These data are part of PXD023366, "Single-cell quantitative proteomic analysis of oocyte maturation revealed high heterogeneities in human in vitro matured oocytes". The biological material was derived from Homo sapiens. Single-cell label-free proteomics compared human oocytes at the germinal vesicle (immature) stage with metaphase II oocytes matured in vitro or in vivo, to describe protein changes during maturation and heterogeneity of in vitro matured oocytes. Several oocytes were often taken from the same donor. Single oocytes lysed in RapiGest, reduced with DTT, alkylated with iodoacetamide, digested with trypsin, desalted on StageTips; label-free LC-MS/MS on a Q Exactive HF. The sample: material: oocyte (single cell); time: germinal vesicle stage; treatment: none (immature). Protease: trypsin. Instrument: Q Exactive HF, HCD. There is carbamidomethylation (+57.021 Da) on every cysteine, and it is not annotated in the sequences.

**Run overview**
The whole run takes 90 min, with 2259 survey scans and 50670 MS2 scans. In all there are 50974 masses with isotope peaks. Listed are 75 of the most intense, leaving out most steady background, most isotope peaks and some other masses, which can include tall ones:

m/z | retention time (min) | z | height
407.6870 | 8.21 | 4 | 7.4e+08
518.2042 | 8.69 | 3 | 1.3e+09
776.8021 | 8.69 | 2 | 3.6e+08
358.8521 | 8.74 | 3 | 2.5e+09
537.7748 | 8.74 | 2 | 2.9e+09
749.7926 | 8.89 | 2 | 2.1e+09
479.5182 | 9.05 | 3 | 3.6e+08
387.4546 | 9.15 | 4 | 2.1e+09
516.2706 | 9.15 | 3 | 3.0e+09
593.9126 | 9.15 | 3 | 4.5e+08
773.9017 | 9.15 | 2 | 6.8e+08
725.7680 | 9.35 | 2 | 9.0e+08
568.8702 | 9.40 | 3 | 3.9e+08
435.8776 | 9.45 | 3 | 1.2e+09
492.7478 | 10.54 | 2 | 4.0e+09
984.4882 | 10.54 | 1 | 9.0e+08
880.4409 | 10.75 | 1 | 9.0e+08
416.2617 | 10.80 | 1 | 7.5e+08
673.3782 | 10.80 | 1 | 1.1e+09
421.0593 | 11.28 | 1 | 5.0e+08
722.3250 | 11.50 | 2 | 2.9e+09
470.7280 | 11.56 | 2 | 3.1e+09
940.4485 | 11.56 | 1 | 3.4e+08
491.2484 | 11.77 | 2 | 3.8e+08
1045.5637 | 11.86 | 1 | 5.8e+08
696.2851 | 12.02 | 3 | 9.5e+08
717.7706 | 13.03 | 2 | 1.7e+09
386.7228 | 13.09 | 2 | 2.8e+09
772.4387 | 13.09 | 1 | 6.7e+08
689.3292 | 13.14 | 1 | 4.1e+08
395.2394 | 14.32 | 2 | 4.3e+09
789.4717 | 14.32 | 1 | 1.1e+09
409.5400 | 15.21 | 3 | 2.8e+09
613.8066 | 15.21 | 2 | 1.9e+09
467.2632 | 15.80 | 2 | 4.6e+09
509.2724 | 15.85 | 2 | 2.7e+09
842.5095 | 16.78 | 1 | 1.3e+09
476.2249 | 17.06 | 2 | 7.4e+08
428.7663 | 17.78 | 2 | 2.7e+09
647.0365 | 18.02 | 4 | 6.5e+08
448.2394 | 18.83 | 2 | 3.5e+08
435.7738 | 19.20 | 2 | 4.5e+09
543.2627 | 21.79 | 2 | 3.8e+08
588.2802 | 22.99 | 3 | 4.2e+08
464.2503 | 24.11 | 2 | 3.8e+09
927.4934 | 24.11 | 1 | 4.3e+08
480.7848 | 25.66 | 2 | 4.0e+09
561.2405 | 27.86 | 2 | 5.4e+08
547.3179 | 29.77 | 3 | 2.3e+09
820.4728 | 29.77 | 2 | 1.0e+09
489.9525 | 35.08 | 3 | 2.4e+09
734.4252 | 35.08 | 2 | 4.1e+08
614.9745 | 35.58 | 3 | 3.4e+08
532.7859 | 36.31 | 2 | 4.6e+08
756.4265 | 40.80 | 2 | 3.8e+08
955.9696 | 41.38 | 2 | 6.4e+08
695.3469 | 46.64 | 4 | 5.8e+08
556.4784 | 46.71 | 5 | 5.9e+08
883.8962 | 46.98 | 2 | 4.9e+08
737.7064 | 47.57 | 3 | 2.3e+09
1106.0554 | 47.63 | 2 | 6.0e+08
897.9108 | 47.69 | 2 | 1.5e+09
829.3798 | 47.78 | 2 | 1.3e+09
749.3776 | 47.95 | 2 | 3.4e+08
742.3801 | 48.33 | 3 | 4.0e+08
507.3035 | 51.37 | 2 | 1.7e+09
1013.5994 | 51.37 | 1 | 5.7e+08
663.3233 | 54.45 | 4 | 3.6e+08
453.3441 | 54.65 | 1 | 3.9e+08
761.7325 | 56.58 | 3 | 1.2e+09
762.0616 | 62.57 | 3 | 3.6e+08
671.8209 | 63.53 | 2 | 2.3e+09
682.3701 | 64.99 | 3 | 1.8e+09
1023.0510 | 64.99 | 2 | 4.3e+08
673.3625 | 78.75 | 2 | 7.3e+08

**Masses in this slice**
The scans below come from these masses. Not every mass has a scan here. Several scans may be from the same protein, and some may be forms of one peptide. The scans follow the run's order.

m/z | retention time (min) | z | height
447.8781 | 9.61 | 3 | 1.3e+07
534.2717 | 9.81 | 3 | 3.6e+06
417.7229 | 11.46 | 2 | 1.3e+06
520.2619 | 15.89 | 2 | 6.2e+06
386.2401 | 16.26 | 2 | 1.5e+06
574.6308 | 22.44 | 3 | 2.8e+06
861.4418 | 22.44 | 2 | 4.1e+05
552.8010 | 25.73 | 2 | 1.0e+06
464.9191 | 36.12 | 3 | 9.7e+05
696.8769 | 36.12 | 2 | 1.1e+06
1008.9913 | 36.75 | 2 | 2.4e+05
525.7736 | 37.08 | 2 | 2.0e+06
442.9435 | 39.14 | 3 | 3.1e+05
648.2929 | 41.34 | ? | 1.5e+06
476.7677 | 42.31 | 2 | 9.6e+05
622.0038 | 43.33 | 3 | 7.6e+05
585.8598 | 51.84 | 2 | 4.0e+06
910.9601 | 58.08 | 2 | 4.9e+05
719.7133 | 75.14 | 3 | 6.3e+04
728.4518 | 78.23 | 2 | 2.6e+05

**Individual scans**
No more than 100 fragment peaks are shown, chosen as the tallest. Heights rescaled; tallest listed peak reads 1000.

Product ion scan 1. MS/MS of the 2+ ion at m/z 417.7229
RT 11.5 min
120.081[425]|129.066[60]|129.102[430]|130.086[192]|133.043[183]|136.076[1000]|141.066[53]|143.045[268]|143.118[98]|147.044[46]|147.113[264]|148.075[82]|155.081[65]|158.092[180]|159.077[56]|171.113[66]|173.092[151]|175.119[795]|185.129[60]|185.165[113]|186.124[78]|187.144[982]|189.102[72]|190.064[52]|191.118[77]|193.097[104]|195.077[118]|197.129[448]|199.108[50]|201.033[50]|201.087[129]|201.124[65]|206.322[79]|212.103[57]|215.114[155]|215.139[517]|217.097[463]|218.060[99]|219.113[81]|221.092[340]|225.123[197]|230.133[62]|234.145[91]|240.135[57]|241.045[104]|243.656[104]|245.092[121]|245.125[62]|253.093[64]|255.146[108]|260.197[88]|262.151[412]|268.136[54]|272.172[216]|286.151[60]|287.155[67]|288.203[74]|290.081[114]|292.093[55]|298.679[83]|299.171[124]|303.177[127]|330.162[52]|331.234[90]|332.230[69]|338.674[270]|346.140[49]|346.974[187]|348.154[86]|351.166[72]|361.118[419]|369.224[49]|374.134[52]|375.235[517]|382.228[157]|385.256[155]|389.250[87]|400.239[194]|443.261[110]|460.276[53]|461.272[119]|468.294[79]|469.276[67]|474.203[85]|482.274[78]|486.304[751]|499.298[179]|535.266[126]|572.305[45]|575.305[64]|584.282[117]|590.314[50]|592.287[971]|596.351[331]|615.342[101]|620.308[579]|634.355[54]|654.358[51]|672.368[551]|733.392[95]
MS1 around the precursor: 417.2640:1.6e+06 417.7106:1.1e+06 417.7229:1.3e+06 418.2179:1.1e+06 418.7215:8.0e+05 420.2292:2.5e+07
Assignment: TLCEALK, 0.99
Fragment matches:
y1-H2O: 129.102
y1-NH3: 130.086
imm. C(cam): 133.043
y1: 147.113
a2: 187.144
b2-H2O: 197.129
b2: 215.139
y2: 260.197
y3: 331.234
y4: 460.276
y5: 620.308
y6: 733.392

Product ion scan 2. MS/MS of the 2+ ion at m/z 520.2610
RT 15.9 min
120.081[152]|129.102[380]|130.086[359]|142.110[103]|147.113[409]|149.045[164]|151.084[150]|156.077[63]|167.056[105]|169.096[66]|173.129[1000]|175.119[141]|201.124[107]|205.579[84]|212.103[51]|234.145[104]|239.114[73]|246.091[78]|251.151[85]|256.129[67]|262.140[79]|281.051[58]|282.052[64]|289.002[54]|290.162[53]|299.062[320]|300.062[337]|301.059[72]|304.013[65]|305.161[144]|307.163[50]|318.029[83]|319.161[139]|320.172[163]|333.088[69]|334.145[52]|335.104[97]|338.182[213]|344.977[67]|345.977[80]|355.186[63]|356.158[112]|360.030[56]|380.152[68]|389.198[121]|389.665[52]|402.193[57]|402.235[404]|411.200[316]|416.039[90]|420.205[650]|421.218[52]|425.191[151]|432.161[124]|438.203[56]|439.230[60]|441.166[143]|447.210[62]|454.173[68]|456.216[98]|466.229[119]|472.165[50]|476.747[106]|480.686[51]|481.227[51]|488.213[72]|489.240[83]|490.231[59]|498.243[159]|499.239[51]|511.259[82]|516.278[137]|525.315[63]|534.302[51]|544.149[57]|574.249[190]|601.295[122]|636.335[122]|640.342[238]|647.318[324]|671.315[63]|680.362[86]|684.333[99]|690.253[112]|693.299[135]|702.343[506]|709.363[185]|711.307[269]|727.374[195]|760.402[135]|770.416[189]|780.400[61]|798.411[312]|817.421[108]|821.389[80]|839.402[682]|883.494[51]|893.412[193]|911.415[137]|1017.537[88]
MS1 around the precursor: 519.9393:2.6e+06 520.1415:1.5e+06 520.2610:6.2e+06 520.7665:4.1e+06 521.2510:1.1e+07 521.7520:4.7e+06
Assignment: HLSTHMWK, 0.85
Fragment matches:
y1-H2O: 129.102
y1-NH3: 130.086
y1: 147.113
b2: 251.151
b3-H2O: 320.172
b3: 338.182
b4-H2O: 421.218
b7-H2O++: 438.203
b4: 439.230
b7++: 447.210
parent-H2O++: 511.259
y4: 601.295
y5-H2O: 684.333
y5: 702.343
b7: 893.412
Further peaks fit a co-eluting peptide: RPISADSAIMNPASK (3+, m/z 519.94): y2 234.145, y4 402.235, y5 516.278, b5 525.315, b6 640.342, y6 647.318, b7 727.374, y7 760.402, b8 798.411

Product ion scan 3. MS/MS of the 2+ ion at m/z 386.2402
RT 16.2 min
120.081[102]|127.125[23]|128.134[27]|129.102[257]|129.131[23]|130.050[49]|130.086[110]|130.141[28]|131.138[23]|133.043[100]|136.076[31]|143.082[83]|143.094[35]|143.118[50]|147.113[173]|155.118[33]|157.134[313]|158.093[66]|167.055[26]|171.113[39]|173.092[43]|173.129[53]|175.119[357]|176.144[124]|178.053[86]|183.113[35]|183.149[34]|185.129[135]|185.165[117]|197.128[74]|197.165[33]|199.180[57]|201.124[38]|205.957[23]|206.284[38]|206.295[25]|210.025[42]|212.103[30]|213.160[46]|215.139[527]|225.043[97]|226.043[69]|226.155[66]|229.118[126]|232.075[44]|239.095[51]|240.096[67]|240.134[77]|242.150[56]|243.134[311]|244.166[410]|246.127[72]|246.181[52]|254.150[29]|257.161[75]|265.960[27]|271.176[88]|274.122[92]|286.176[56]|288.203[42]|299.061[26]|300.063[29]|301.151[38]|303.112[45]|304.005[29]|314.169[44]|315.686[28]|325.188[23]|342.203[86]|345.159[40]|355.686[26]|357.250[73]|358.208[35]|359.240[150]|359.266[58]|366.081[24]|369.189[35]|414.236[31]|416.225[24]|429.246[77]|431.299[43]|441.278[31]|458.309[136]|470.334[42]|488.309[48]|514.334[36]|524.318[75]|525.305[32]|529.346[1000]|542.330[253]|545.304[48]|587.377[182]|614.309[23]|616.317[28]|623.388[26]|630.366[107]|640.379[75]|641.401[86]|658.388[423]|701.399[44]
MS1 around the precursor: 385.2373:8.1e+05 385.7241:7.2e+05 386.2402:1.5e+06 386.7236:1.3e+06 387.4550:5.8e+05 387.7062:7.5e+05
Assignment: LEAVALR, 0.99
Fragment matches:
y1-NH3: 158.093
y1: 175.119
a2: 215.139
int. AVA: 242.150
b2: 243.134
y2-NH3: 271.176
a3: 286.176
y2: 288.203
b3: 314.169
y3: 359.240
y4-NH3: 441.278
y4: 458.309
y5: 529.346
y6-H2O: 640.379
y6: 658.388
Further peaks fit a co-eluting peptide: AACLLPK (2+, m/z 386.72): b2 143.082, y1 147.113, y2 244.166, b3 303.112, y3 357.250, y4 470.334, y5 630.366, y6 701.399

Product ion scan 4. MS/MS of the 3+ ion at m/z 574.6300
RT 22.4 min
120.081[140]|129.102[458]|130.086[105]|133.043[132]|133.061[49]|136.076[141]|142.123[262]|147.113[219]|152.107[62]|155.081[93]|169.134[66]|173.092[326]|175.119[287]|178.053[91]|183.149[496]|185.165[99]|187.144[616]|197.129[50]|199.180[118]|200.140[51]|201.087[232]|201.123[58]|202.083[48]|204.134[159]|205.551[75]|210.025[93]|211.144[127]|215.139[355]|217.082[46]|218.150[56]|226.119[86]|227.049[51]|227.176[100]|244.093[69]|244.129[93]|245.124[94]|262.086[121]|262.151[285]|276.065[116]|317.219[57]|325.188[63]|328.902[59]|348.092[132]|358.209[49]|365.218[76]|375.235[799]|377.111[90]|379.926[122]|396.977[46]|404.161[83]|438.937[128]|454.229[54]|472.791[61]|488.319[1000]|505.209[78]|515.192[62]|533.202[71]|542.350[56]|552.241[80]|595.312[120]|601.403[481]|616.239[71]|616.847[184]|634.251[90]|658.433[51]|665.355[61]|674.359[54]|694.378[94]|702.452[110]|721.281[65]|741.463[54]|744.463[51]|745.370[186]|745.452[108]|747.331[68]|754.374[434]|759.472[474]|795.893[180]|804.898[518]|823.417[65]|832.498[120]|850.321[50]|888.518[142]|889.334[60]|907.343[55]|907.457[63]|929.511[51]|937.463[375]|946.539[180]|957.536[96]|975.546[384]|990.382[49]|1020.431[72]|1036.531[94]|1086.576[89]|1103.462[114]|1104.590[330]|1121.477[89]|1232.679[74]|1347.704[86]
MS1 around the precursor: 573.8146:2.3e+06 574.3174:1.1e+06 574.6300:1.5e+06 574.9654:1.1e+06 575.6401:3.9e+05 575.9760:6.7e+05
Assignment: ITCDKESEGTLLLSR, 0.99
Fragment matches:
imm. C(cam): 133.043
y1: 175.119
a2: 187.144
b2-H2O: 197.129
int. LL-CO: 199.180
int. LS: 201.123
b2: 215.139
int. ES: 217.082
int. LL: 227.176
int. DK: 244.129
y2-NH3: 245.124
int. TC: 262.086
y2: 262.151
int. CD: 276.065
y3-NH3: 358.209
y3: 375.235
int. TCD: 377.111
int. CDK: 404.161
y4: 488.319
int. TCDK: 505.209
int. CDKE: 533.202
b10-H2O++: 552.241
y5: 601.403
y11++: 616.847
y12-H2O++: 665.355
y12++: 674.359
y6: 702.452
y7-H2O: 741.463
y13-H2O++: 745.370
b6: 747.331
y13++: 754.374
y7: 759.472
y14-H2O++: 795.893
y14++: 804.898
y8: 888.518
y9-H2O: 957.536
y9: 975.546
b9: 1020.431
y10-H2O: 1086.576
b10-H2O: 1103.462
y10: 1104.590
b10: 1121.477
y11: 1232.679
y12: 1347.704

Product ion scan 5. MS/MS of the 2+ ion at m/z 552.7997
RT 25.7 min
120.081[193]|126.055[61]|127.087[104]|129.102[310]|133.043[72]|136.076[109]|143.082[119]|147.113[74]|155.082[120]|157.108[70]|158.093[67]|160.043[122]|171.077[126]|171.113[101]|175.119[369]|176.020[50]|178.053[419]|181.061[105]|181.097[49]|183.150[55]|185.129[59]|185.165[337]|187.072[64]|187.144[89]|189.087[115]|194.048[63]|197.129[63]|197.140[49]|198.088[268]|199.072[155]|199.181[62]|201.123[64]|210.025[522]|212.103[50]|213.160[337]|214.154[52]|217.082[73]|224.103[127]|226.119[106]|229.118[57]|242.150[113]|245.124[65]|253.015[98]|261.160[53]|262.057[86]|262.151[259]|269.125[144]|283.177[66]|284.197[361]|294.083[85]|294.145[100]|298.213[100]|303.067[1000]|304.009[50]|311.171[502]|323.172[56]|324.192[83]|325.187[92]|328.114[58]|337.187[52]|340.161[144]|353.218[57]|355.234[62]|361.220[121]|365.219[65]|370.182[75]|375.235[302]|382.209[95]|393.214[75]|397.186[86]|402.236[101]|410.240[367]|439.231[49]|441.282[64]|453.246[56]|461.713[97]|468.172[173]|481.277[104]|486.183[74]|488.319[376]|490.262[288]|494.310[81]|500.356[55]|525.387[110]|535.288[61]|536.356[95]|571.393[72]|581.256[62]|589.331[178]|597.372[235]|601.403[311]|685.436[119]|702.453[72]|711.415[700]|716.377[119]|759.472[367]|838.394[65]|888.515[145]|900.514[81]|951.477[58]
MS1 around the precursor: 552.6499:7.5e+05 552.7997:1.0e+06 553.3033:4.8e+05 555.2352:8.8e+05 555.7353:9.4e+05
Compared with scan 4, the neutral mass is about 617.28 Da lighter. Shared peaks include that scan's y1, y2, y3, y4, y5, y6, y7 and y8.
Assignment: ESEGTLLLSR, 0.99
Fragment matches:
y1-H2O: 157.108
y1-NH3: 158.093
y1: 175.119
a2: 189.087
b2-H2O: 199.072
b2: 217.082
y2-NH3: 245.124
y2: 262.151
b3-H2O: 328.114
y3: 375.235
b5-H2O: 486.183
y4: 488.319
y5: 601.403
y6: 702.453
y7: 759.472
y8: 888.515

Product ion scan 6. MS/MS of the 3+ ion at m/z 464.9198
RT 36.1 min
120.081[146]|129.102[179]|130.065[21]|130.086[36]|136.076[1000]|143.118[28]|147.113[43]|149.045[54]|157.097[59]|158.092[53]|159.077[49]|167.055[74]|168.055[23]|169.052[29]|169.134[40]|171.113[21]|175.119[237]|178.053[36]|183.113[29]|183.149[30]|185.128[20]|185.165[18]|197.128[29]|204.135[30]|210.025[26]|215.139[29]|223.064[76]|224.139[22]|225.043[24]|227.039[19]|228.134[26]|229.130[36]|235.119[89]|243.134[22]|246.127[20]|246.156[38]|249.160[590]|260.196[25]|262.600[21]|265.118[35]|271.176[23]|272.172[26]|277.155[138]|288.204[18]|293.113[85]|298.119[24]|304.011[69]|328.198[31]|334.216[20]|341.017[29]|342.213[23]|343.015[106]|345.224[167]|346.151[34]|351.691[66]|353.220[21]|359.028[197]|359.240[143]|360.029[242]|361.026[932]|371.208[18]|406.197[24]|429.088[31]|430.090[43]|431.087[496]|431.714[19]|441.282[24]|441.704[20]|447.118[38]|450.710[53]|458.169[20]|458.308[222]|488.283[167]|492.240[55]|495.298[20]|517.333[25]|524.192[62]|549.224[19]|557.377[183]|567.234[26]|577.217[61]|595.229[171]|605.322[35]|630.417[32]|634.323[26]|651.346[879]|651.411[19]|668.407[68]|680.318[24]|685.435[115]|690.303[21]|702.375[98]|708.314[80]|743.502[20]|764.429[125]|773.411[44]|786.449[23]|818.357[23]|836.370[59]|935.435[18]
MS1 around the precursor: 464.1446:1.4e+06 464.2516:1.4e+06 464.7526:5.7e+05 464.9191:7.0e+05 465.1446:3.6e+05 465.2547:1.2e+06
Assignment: HPECALQVLGLR, 0.99
Fragment matches:
y1-NH3: 158.092
y1: 175.119
b2: 235.119
b4++: 262.600
y2-NH3: 271.176
y2: 288.204
b5++: 298.119
y3-NH3: 328.198
y3: 345.224
b3-H2O: 346.151
y4-NH3: 441.282
y4: 458.308
b4: 524.192
y5: 557.377
a5: 567.234
b5-H2O: 577.217
b5: 595.229
y6-NH3: 668.407
a6: 680.318
y6: 685.435
b6-H2O: 690.303
b6: 708.314
b7-H2O: 818.357
b7: 836.370
b8: 935.435
Further peaks fit a co-eluting peptide: YLYEIAR (2+, m/z 464.25): y2 246.156, b2 277.155, y3 359.240, y4 488.283, y5 651.346, y6 764.429

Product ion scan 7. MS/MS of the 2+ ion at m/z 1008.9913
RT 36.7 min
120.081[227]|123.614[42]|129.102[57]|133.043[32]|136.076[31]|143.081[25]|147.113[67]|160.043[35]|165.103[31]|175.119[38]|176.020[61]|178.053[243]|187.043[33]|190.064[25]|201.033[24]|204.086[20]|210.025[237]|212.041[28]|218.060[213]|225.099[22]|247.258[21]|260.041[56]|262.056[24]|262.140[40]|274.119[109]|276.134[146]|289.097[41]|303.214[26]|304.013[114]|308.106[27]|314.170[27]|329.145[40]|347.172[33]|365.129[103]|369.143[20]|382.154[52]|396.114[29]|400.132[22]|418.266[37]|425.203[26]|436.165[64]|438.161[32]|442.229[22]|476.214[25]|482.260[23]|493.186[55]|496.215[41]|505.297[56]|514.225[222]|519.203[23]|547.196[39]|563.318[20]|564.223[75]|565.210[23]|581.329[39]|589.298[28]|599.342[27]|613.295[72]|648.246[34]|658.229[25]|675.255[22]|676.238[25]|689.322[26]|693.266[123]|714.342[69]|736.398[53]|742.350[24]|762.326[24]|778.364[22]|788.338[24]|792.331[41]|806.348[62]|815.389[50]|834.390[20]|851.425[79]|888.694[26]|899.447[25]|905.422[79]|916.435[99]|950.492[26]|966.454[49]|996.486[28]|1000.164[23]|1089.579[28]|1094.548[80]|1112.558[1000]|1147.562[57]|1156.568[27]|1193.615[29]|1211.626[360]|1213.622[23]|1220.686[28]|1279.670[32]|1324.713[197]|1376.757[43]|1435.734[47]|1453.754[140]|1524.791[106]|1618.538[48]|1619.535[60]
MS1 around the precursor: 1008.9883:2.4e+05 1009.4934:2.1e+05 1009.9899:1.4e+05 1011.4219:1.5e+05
Assignment: GCFQAEIVPVTTTVHDDK, 0.99
Fragment matches:
imm. F: 120.081
y1-H2O: 129.102
imm. C(cam): 133.043
y1: 147.113
a2: 190.064
b2: 218.060
y2: 262.140
int. FQ: 276.134
int. CF: 308.106
int. AEI: 314.170
int. QAE: 329.145
int. FQA: 347.172
b3: 365.129
int. CFQ: 436.165
int. QAEI: 442.229
int. FQAE: 476.214
b4: 493.186
y4-H2O: 496.215
y4: 514.225
b5-NH3: 547.196
b5: 564.223
int. PVTTTV: 599.342
y5: 613.295
b6-H2O: 675.255
b6-NH3: 676.238
b6: 693.266
y6: 714.342
b7-H2O: 788.338
b7: 806.348
y7: 815.389
b8: 905.422
y8: 916.435
y10-H2O: 1094.548
y10: 1112.558
y11-H2O: 1193.615
y11: 1211.626
y12: 1324.713
y13-H2O: 1435.734
y13: 1453.754
y14: 1524.791

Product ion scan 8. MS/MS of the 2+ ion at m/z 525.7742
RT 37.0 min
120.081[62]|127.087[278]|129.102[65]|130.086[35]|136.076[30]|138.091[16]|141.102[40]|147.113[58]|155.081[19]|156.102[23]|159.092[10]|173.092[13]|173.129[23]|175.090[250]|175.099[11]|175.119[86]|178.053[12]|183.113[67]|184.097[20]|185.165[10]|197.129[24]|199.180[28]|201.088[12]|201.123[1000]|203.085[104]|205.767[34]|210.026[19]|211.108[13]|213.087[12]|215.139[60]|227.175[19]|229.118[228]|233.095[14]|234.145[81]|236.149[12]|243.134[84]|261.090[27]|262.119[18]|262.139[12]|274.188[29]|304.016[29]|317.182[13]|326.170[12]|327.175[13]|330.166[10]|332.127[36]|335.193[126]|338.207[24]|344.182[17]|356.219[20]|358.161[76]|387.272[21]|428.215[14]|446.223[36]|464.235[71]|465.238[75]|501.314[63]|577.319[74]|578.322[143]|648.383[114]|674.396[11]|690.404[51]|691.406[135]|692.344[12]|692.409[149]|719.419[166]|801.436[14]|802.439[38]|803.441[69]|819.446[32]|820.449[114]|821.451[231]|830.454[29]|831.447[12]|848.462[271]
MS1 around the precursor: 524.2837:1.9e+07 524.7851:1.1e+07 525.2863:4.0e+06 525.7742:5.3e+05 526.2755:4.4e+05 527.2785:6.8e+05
Assignment: AMEAFNLVR, 0.99
Fragment matches:
imm. F: 120.081
a2: 175.090
y1: 175.119
b2: 203.085
y2: 274.188
b3: 332.127
y3: 387.272
y4: 501.314
y5: 648.383
y6: 719.419
y7-H2O: 830.454
y7: 848.462
Further peaks fit a co-eluting peptide: DLEILETSK (2+, m/z 524.28): y1 147.113, b2 229.118, y2 234.145, y3 335.193, b3 358.161, y4 464.235, y5 577.319, y6 690.404, y7 819.446

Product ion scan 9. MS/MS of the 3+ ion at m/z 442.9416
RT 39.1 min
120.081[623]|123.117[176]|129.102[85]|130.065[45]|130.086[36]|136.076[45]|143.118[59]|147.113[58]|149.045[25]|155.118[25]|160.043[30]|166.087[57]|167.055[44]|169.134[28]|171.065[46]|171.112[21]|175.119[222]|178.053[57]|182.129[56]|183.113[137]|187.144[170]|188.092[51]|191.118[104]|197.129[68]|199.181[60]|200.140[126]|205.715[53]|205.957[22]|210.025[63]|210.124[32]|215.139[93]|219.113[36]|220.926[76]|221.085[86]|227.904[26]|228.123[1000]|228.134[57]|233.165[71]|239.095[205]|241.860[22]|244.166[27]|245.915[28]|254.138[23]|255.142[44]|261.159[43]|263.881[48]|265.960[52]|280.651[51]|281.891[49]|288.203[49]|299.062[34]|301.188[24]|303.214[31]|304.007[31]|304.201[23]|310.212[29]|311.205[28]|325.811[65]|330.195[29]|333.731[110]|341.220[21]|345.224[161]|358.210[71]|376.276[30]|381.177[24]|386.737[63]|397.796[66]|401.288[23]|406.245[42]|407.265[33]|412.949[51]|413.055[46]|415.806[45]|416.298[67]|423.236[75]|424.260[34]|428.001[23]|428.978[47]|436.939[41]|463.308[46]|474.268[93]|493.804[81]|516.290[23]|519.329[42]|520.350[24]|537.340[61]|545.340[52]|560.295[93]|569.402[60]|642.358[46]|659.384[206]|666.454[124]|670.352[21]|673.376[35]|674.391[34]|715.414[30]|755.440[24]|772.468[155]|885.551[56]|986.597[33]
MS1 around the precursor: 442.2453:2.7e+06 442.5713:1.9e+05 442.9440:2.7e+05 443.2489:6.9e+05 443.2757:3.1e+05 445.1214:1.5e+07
Assignment: QVITLLNELKR, 0.99
Fragment matches:
y1: 175.119
a2: 200.140
b2-H2O: 210.124
b2: 228.134
y2: 303.214
y5++: 330.195
b3: 341.220
y6++: 386.737
y3: 416.298
b4-H2O: 424.260
parent-H2O+++: 436.939
y8++: 493.804
b5-H2O: 537.340
y4: 545.340
y5-NH3: 642.358
y5: 659.384
y6-NH3: 755.440
y6: 772.468
y7: 885.551
y8: 986.597

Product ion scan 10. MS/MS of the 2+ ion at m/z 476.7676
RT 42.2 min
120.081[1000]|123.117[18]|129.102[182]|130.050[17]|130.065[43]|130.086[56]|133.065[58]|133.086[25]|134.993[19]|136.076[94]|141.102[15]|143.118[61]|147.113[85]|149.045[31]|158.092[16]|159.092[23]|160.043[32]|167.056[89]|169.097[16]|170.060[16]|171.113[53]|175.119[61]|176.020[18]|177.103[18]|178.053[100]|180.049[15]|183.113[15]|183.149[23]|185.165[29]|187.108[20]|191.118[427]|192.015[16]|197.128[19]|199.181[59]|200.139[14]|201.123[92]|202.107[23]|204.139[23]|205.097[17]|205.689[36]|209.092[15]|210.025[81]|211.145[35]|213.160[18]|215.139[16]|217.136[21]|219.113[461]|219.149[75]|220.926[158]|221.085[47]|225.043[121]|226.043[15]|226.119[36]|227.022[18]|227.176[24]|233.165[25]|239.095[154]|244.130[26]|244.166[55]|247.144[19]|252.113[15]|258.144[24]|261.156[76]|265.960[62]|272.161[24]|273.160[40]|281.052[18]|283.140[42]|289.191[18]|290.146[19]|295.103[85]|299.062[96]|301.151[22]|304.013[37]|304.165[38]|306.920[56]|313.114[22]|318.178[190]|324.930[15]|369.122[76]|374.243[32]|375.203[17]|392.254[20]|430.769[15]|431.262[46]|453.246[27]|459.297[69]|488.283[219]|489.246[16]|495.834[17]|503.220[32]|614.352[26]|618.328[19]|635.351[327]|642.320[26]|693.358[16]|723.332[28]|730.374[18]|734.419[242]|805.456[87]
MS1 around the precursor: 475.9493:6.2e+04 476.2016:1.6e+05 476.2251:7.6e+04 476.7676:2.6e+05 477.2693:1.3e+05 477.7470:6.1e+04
Assignment: FAVFGLGNK, 0.99
Fragment matches:
imm. F: 120.081
y1-H2O: 129.102
y1-NH3: 130.086
int. AV-CO: 143.118
y1: 147.113
int. AV: 171.113
int. FG-CO: 177.103
a2: 191.118
int. FG: 205.097
b2: 219.113
int. VF-CO: 219.149
y2-NH3: 244.130
int. VF: 247.144
y2: 261.156
y3-NH3: 301.151
int. VFG: 304.165
b3: 318.178
int. AVFG: 375.203
y4: 431.262
y5: 488.283
y6-NH3: 618.328
b6: 635.351
y7: 734.419
y8: 805.456

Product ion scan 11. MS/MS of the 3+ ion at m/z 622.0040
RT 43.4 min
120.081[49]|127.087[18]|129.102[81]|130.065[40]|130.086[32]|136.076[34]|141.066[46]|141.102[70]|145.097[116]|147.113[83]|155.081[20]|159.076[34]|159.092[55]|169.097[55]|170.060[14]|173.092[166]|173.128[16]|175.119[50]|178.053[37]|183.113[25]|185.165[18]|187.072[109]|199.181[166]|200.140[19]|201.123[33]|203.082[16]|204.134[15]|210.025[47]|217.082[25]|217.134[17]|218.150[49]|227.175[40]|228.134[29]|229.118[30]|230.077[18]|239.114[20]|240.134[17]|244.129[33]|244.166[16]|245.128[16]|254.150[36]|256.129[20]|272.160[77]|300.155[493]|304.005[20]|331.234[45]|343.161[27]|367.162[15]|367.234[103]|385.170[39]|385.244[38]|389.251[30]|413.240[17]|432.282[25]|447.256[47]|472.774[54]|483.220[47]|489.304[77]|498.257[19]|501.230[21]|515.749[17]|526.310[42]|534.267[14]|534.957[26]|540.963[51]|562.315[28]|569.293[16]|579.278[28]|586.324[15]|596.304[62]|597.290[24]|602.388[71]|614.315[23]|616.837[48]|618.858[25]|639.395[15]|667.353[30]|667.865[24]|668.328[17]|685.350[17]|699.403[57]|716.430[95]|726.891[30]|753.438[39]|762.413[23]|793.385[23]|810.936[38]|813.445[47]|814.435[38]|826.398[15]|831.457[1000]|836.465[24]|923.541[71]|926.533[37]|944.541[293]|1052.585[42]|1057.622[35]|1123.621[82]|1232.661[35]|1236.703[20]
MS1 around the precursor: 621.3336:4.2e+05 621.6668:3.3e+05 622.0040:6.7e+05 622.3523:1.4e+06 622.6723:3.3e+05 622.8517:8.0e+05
Assignment: TAAPASEIAEGLNLHTIR, 0.99
Fragment matches:
a2: 145.097
b2-H2O: 155.081
b2: 173.092
y1: 175.119
b3: 244.129
y3: 389.251
y4: 526.310
y15+++: 540.963
y10++: 562.315
y11++: 618.858
y5: 639.395
y13++: 726.891
y6: 753.438
y14++: 762.413
y15++: 810.936
y8: 923.541
y9: 1052.585
y10: 1123.621
y11: 1236.703

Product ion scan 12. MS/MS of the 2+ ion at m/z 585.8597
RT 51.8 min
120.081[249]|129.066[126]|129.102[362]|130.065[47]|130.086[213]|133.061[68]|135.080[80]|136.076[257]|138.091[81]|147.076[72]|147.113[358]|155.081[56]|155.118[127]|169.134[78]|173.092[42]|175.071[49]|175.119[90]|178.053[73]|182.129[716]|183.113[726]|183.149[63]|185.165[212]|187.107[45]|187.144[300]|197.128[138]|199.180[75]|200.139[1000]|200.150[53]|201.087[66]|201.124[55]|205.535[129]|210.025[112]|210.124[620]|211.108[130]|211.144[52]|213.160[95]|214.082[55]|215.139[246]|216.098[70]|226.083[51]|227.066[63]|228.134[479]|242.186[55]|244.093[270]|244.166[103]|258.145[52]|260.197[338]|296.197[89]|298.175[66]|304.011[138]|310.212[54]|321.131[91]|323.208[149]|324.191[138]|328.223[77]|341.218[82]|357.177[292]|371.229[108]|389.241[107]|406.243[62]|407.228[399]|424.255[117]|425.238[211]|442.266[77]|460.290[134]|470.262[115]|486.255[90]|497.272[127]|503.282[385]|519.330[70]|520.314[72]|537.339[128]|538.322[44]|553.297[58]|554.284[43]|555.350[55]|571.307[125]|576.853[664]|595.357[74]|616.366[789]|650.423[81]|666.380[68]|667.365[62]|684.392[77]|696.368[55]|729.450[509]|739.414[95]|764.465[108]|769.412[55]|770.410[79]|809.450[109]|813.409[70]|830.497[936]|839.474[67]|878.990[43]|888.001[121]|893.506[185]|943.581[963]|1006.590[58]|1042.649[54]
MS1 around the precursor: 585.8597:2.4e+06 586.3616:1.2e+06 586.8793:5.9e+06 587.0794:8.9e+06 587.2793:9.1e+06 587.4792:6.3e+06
Relative to scan 9, the neutral mass is about 156.10 Da lighter. Recurring here: that scan's b2 and b3. Shifted by that mass: scan 9's y2 to 147.113 (y1 here), y3 to 260.197 (y2 here), y4 to 389.241 (y3 here), y5 to 503.282 (y4 here), y6 to 616.366 (y5 here).
Assignment: QVITLLNELK, 0.99
Fragment matches:
y1-H2O: 129.102
y1-NH3: 130.086
y1: 147.113
int. VI-CO: 185.165
int. IT-CO: 187.144
int. IT-H2O: 197.128
a2: 200.139
b2-H2O: 210.124
b2-NH3: 211.108
int. VI: 213.160
int. IT: 215.139
int. NE-CO: 216.098
int. NE-H2O: 226.083
b2: 228.134
y2-H2O: 242.186
int. NE: 244.093
y2: 260.197
int. ITL-H2O: 310.212
b3-H2O: 323.208
b3-NH3: 324.191
int. ITL: 328.223
b3: 341.218
int. LNE: 357.177
y3-H2O: 371.229
y3: 389.241
b4-H2O: 424.255
b4-NH3: 425.238
b4: 442.266
int. LLNE: 470.262
y4-NH3: 486.255
y4: 503.282
b5-H2O: 537.339
b5-NH3: 538.322
b5: 555.350
parent-H2O++: 576.853
y5: 616.366
b6-H2O: 650.423
y6: 729.450
b7-H2O: 764.465
y7: 830.497
b8-H2O: 893.506
y8: 943.581
b9-H2O: 1006.590
y9: 1042.649

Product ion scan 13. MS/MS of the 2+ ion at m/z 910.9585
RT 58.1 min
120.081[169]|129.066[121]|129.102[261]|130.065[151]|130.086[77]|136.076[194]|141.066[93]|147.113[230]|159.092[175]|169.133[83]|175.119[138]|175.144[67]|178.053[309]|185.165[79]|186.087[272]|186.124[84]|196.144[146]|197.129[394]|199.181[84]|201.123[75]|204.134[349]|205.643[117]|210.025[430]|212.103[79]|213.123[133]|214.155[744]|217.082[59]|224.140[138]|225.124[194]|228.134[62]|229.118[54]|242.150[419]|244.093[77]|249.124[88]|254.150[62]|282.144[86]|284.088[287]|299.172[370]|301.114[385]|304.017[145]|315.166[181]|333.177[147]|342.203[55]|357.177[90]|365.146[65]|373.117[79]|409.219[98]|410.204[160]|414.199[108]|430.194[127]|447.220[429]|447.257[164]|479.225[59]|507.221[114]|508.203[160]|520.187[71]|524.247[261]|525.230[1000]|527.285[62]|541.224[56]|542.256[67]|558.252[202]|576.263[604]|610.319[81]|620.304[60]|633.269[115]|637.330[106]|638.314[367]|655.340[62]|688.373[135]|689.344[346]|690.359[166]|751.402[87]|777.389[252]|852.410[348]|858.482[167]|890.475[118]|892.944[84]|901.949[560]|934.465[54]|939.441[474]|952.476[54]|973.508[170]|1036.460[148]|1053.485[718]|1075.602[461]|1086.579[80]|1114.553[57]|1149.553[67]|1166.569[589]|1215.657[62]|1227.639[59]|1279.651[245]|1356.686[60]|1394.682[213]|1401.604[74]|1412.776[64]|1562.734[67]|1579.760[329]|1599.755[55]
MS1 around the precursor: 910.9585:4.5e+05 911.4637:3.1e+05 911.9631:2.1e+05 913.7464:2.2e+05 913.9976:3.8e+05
Assignment: QLGQDLLNSYIENEGK, 0.99
Fragment matches:
y1-H2O: 129.102
y1-NH3: 130.086
imm. Y: 136.076
y1: 147.113
int. GQ: 186.087
y2-H2O: 186.124
int. DL-CO: 201.123
y2: 204.134
a2: 214.155
b2-H2O: 224.140
b2-NH3: 225.124
int. LN: 228.134
int. DL: 229.118
b2: 242.150
int. QD: 244.093
b3-NH3: 282.144
b3: 299.172
int. GQD: 301.114
y3-H2O: 315.166
y3: 333.177
int. DLL: 342.203
int. QDL: 357.177
int. NSY: 365.146
b4-H2O: 409.219
b4-NH3: 410.204
int. LGQD: 414.199
y4-NH3: 430.194
y4: 447.220
b5-H2O: 524.247
b5-NH3: 525.230
b5: 542.256
y5-H2O: 558.252
y5: 576.263
b6-H2O: 637.330
b6-NH3: 638.314
b6: 655.340
y6: 689.344
b7-NH3: 751.402
y7: 852.410
parent-H2O++: 901.949
y8: 939.441
b9-NH3: 952.476
y9-NH3: 1036.460
y9: 1053.485
b10-H2O: 1114.553
y10-NH3: 1149.553
y10: 1166.569
b11-H2O: 1227.639
y11: 1279.651
b12-H2O: 1356.686
y12: 1394.682
y14-NH3: 1562.734
y14: 1579.760
b14-H2O: 1599.755

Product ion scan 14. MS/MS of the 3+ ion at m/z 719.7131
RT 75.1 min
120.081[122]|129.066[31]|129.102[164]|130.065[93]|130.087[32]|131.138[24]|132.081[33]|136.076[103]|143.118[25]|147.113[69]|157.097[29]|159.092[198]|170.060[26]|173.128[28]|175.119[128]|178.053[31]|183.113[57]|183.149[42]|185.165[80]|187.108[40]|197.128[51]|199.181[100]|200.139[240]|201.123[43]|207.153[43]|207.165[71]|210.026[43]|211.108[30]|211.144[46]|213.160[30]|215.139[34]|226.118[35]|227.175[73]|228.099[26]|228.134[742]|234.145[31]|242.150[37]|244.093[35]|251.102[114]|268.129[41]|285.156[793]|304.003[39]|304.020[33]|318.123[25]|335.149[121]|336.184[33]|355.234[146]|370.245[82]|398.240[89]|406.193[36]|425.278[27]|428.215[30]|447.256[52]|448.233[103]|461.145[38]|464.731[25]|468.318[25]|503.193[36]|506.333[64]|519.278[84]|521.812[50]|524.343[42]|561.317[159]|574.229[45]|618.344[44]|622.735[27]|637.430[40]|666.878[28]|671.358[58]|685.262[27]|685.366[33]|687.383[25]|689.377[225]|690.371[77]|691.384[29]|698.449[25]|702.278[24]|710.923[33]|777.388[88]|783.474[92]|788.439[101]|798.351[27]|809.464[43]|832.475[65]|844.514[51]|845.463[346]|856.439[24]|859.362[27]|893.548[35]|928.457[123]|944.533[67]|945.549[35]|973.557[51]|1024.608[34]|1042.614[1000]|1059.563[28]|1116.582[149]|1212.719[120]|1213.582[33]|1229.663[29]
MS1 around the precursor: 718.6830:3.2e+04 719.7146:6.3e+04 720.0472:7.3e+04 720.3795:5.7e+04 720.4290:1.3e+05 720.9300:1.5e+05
Assignment: ILQIGCNEIGDVGVQLLCR, 0.99
Fragment matches:
y1: 175.119
a2: 199.181
b2: 227.175
y2-NH3: 318.123
y2: 335.149
b3: 355.234
y3: 448.233
int. GCNE: 461.145
b4: 468.318
y4: 561.317
b6: 685.366
y5: 689.377
y6: 788.439
y7: 845.463
b8: 928.457
y8: 944.533
y9: 1059.563
y10: 1116.582
b11: 1213.582
y11: 1229.663
Further peaks fit a co-eluting peptide: NLGIPIITVLGDSK (2+, m/z 720.43): y1 147.113, b2 228.134, y2 234.145, b3 285.156, b4 398.240, y4 406.193, y5 519.278, y6 618.344, y8 832.475, y10 1042.614, y12 1212.719

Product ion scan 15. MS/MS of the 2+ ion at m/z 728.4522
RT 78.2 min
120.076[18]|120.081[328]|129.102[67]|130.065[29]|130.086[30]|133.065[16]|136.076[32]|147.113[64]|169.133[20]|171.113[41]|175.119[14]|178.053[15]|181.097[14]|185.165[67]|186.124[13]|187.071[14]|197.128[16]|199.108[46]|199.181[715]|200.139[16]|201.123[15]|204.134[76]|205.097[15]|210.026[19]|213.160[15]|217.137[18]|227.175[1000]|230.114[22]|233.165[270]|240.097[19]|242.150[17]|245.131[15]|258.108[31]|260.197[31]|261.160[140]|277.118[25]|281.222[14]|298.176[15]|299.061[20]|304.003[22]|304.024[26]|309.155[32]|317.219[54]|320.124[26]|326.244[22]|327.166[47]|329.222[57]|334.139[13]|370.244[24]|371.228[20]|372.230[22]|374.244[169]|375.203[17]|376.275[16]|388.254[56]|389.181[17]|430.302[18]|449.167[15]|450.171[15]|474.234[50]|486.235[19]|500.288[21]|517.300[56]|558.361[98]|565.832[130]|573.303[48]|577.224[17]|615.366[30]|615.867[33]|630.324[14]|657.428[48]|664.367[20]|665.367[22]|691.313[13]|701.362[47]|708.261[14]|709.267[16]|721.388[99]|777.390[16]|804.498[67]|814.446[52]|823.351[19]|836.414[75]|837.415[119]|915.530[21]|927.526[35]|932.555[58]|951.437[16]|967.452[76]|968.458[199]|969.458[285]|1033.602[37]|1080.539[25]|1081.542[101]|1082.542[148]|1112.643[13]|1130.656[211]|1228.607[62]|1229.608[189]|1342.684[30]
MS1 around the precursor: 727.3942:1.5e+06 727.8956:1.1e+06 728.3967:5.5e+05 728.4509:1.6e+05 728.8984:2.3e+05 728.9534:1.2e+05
Assignment: LLVPTQFVGAIIGK, 0.85; or ILVPTQFVGAIIGK, 0.15
I/L variants: identical fragment masses.
Fragment matches (top candidate):
imm. F: 120.081
y1-H2O: 129.102
y1-NH3: 130.086
y1: 147.113
int. VP-CO: 169.133
int. IG: 171.113
int. PT-H2O: 181.097
int. LV-CO: 185.165
y2-H2O: 186.124
int. VP: 197.128
int. PT: 199.108
a2: 199.181
y2: 204.134
int. LV: 213.160
b2: 227.175
int. TQ: 230.114
int. GAI: 242.150
int. VPT: 298.176
int. PTQ-H2O: 309.155
y3: 317.219
b3: 326.244
int. PTQ: 327.166
y7++: 329.222
int. QFV: 375.203
y4: 430.302
int. PTQF: 474.234
y10++: 517.300
y6: 558.361
y11++: 565.832
int. PTQFV: 573.303
y12++: 615.366
y12++ isotope: 615.867
int. PTQFVG: 630.324
y7: 657.428
y8: 804.498
y9-NH3: 915.530
y9: 932.555
y10: 1033.602
y11-H2O: 1112.643
y11: 1130.656
Further peaks fit a co-eluting peptide: ILFIMDGFEQLK (2+, m/z 727.39): y2 260.197, b3 374.244, y3 388.254, y5 664.367, y6 721.388, y7 836.414, y8 967.452, y9 1080.539

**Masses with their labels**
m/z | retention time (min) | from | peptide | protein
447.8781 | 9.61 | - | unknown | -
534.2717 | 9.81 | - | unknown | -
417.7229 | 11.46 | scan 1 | TLCEALK | NLRP4
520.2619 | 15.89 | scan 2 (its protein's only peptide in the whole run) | HLSTHMWK | ATXN7L2 (rests on one peptide)
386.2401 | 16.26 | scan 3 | LEAVALR | SNX30
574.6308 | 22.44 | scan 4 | ITCDKESEGTLLLSR | TDRKH
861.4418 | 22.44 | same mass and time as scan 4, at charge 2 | ITCDKESEGTLLLSR | TDRKH
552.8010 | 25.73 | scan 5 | ESEGTLLLSR | TDRKH
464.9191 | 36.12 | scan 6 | HPECALQVLGLR | NLRP4
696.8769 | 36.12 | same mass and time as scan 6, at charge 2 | HPECALQVLGLR | NLRP4
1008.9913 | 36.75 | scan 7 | GCFQAEIVPVTTTVHDDK | ACAA1
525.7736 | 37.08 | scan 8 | AMEAFNLVR | NLRP4
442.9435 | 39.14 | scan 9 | QVITLLNELKR | ACAA1
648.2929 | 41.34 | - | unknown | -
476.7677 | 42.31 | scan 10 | FAVFGLGNK | POR
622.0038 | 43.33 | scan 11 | TAAPASEIAEGLNLHTIR | ARL3
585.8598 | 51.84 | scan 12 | QVITLLNELK | ACAA1
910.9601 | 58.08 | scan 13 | QLGQDLLNSYIENEGK | HSPA4L
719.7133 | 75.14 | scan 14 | ILQIGCNEIGDVGVQLLCR | NLRP4
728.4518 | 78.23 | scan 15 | LLVPTQFVGAIIGK | IGF2BP3 (or a close relative)

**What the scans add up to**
- Scans 1, 6, 8 and 14: 4 peptides of NACHT, LRR and PYD domains-containing protein 4 (NLRP4, Q96MN2). These scans cover residues 321-329, 826-832, 868-886 and 947-958 of its 994 residues.
- Scans 4 and 5: 2 peptides of Tudor and KH domain-containing protein (TDRKH, Q9Y2W6). These scans cover residues 158-172 of its 561 residues.
- Scans 7, 9 and 12: 3 peptides of 3-ketoacyl-CoA thiolase, peroxisomal (ACAA1, P09110). These scans cover residues 217-234 and 386-396 of its 424 residues.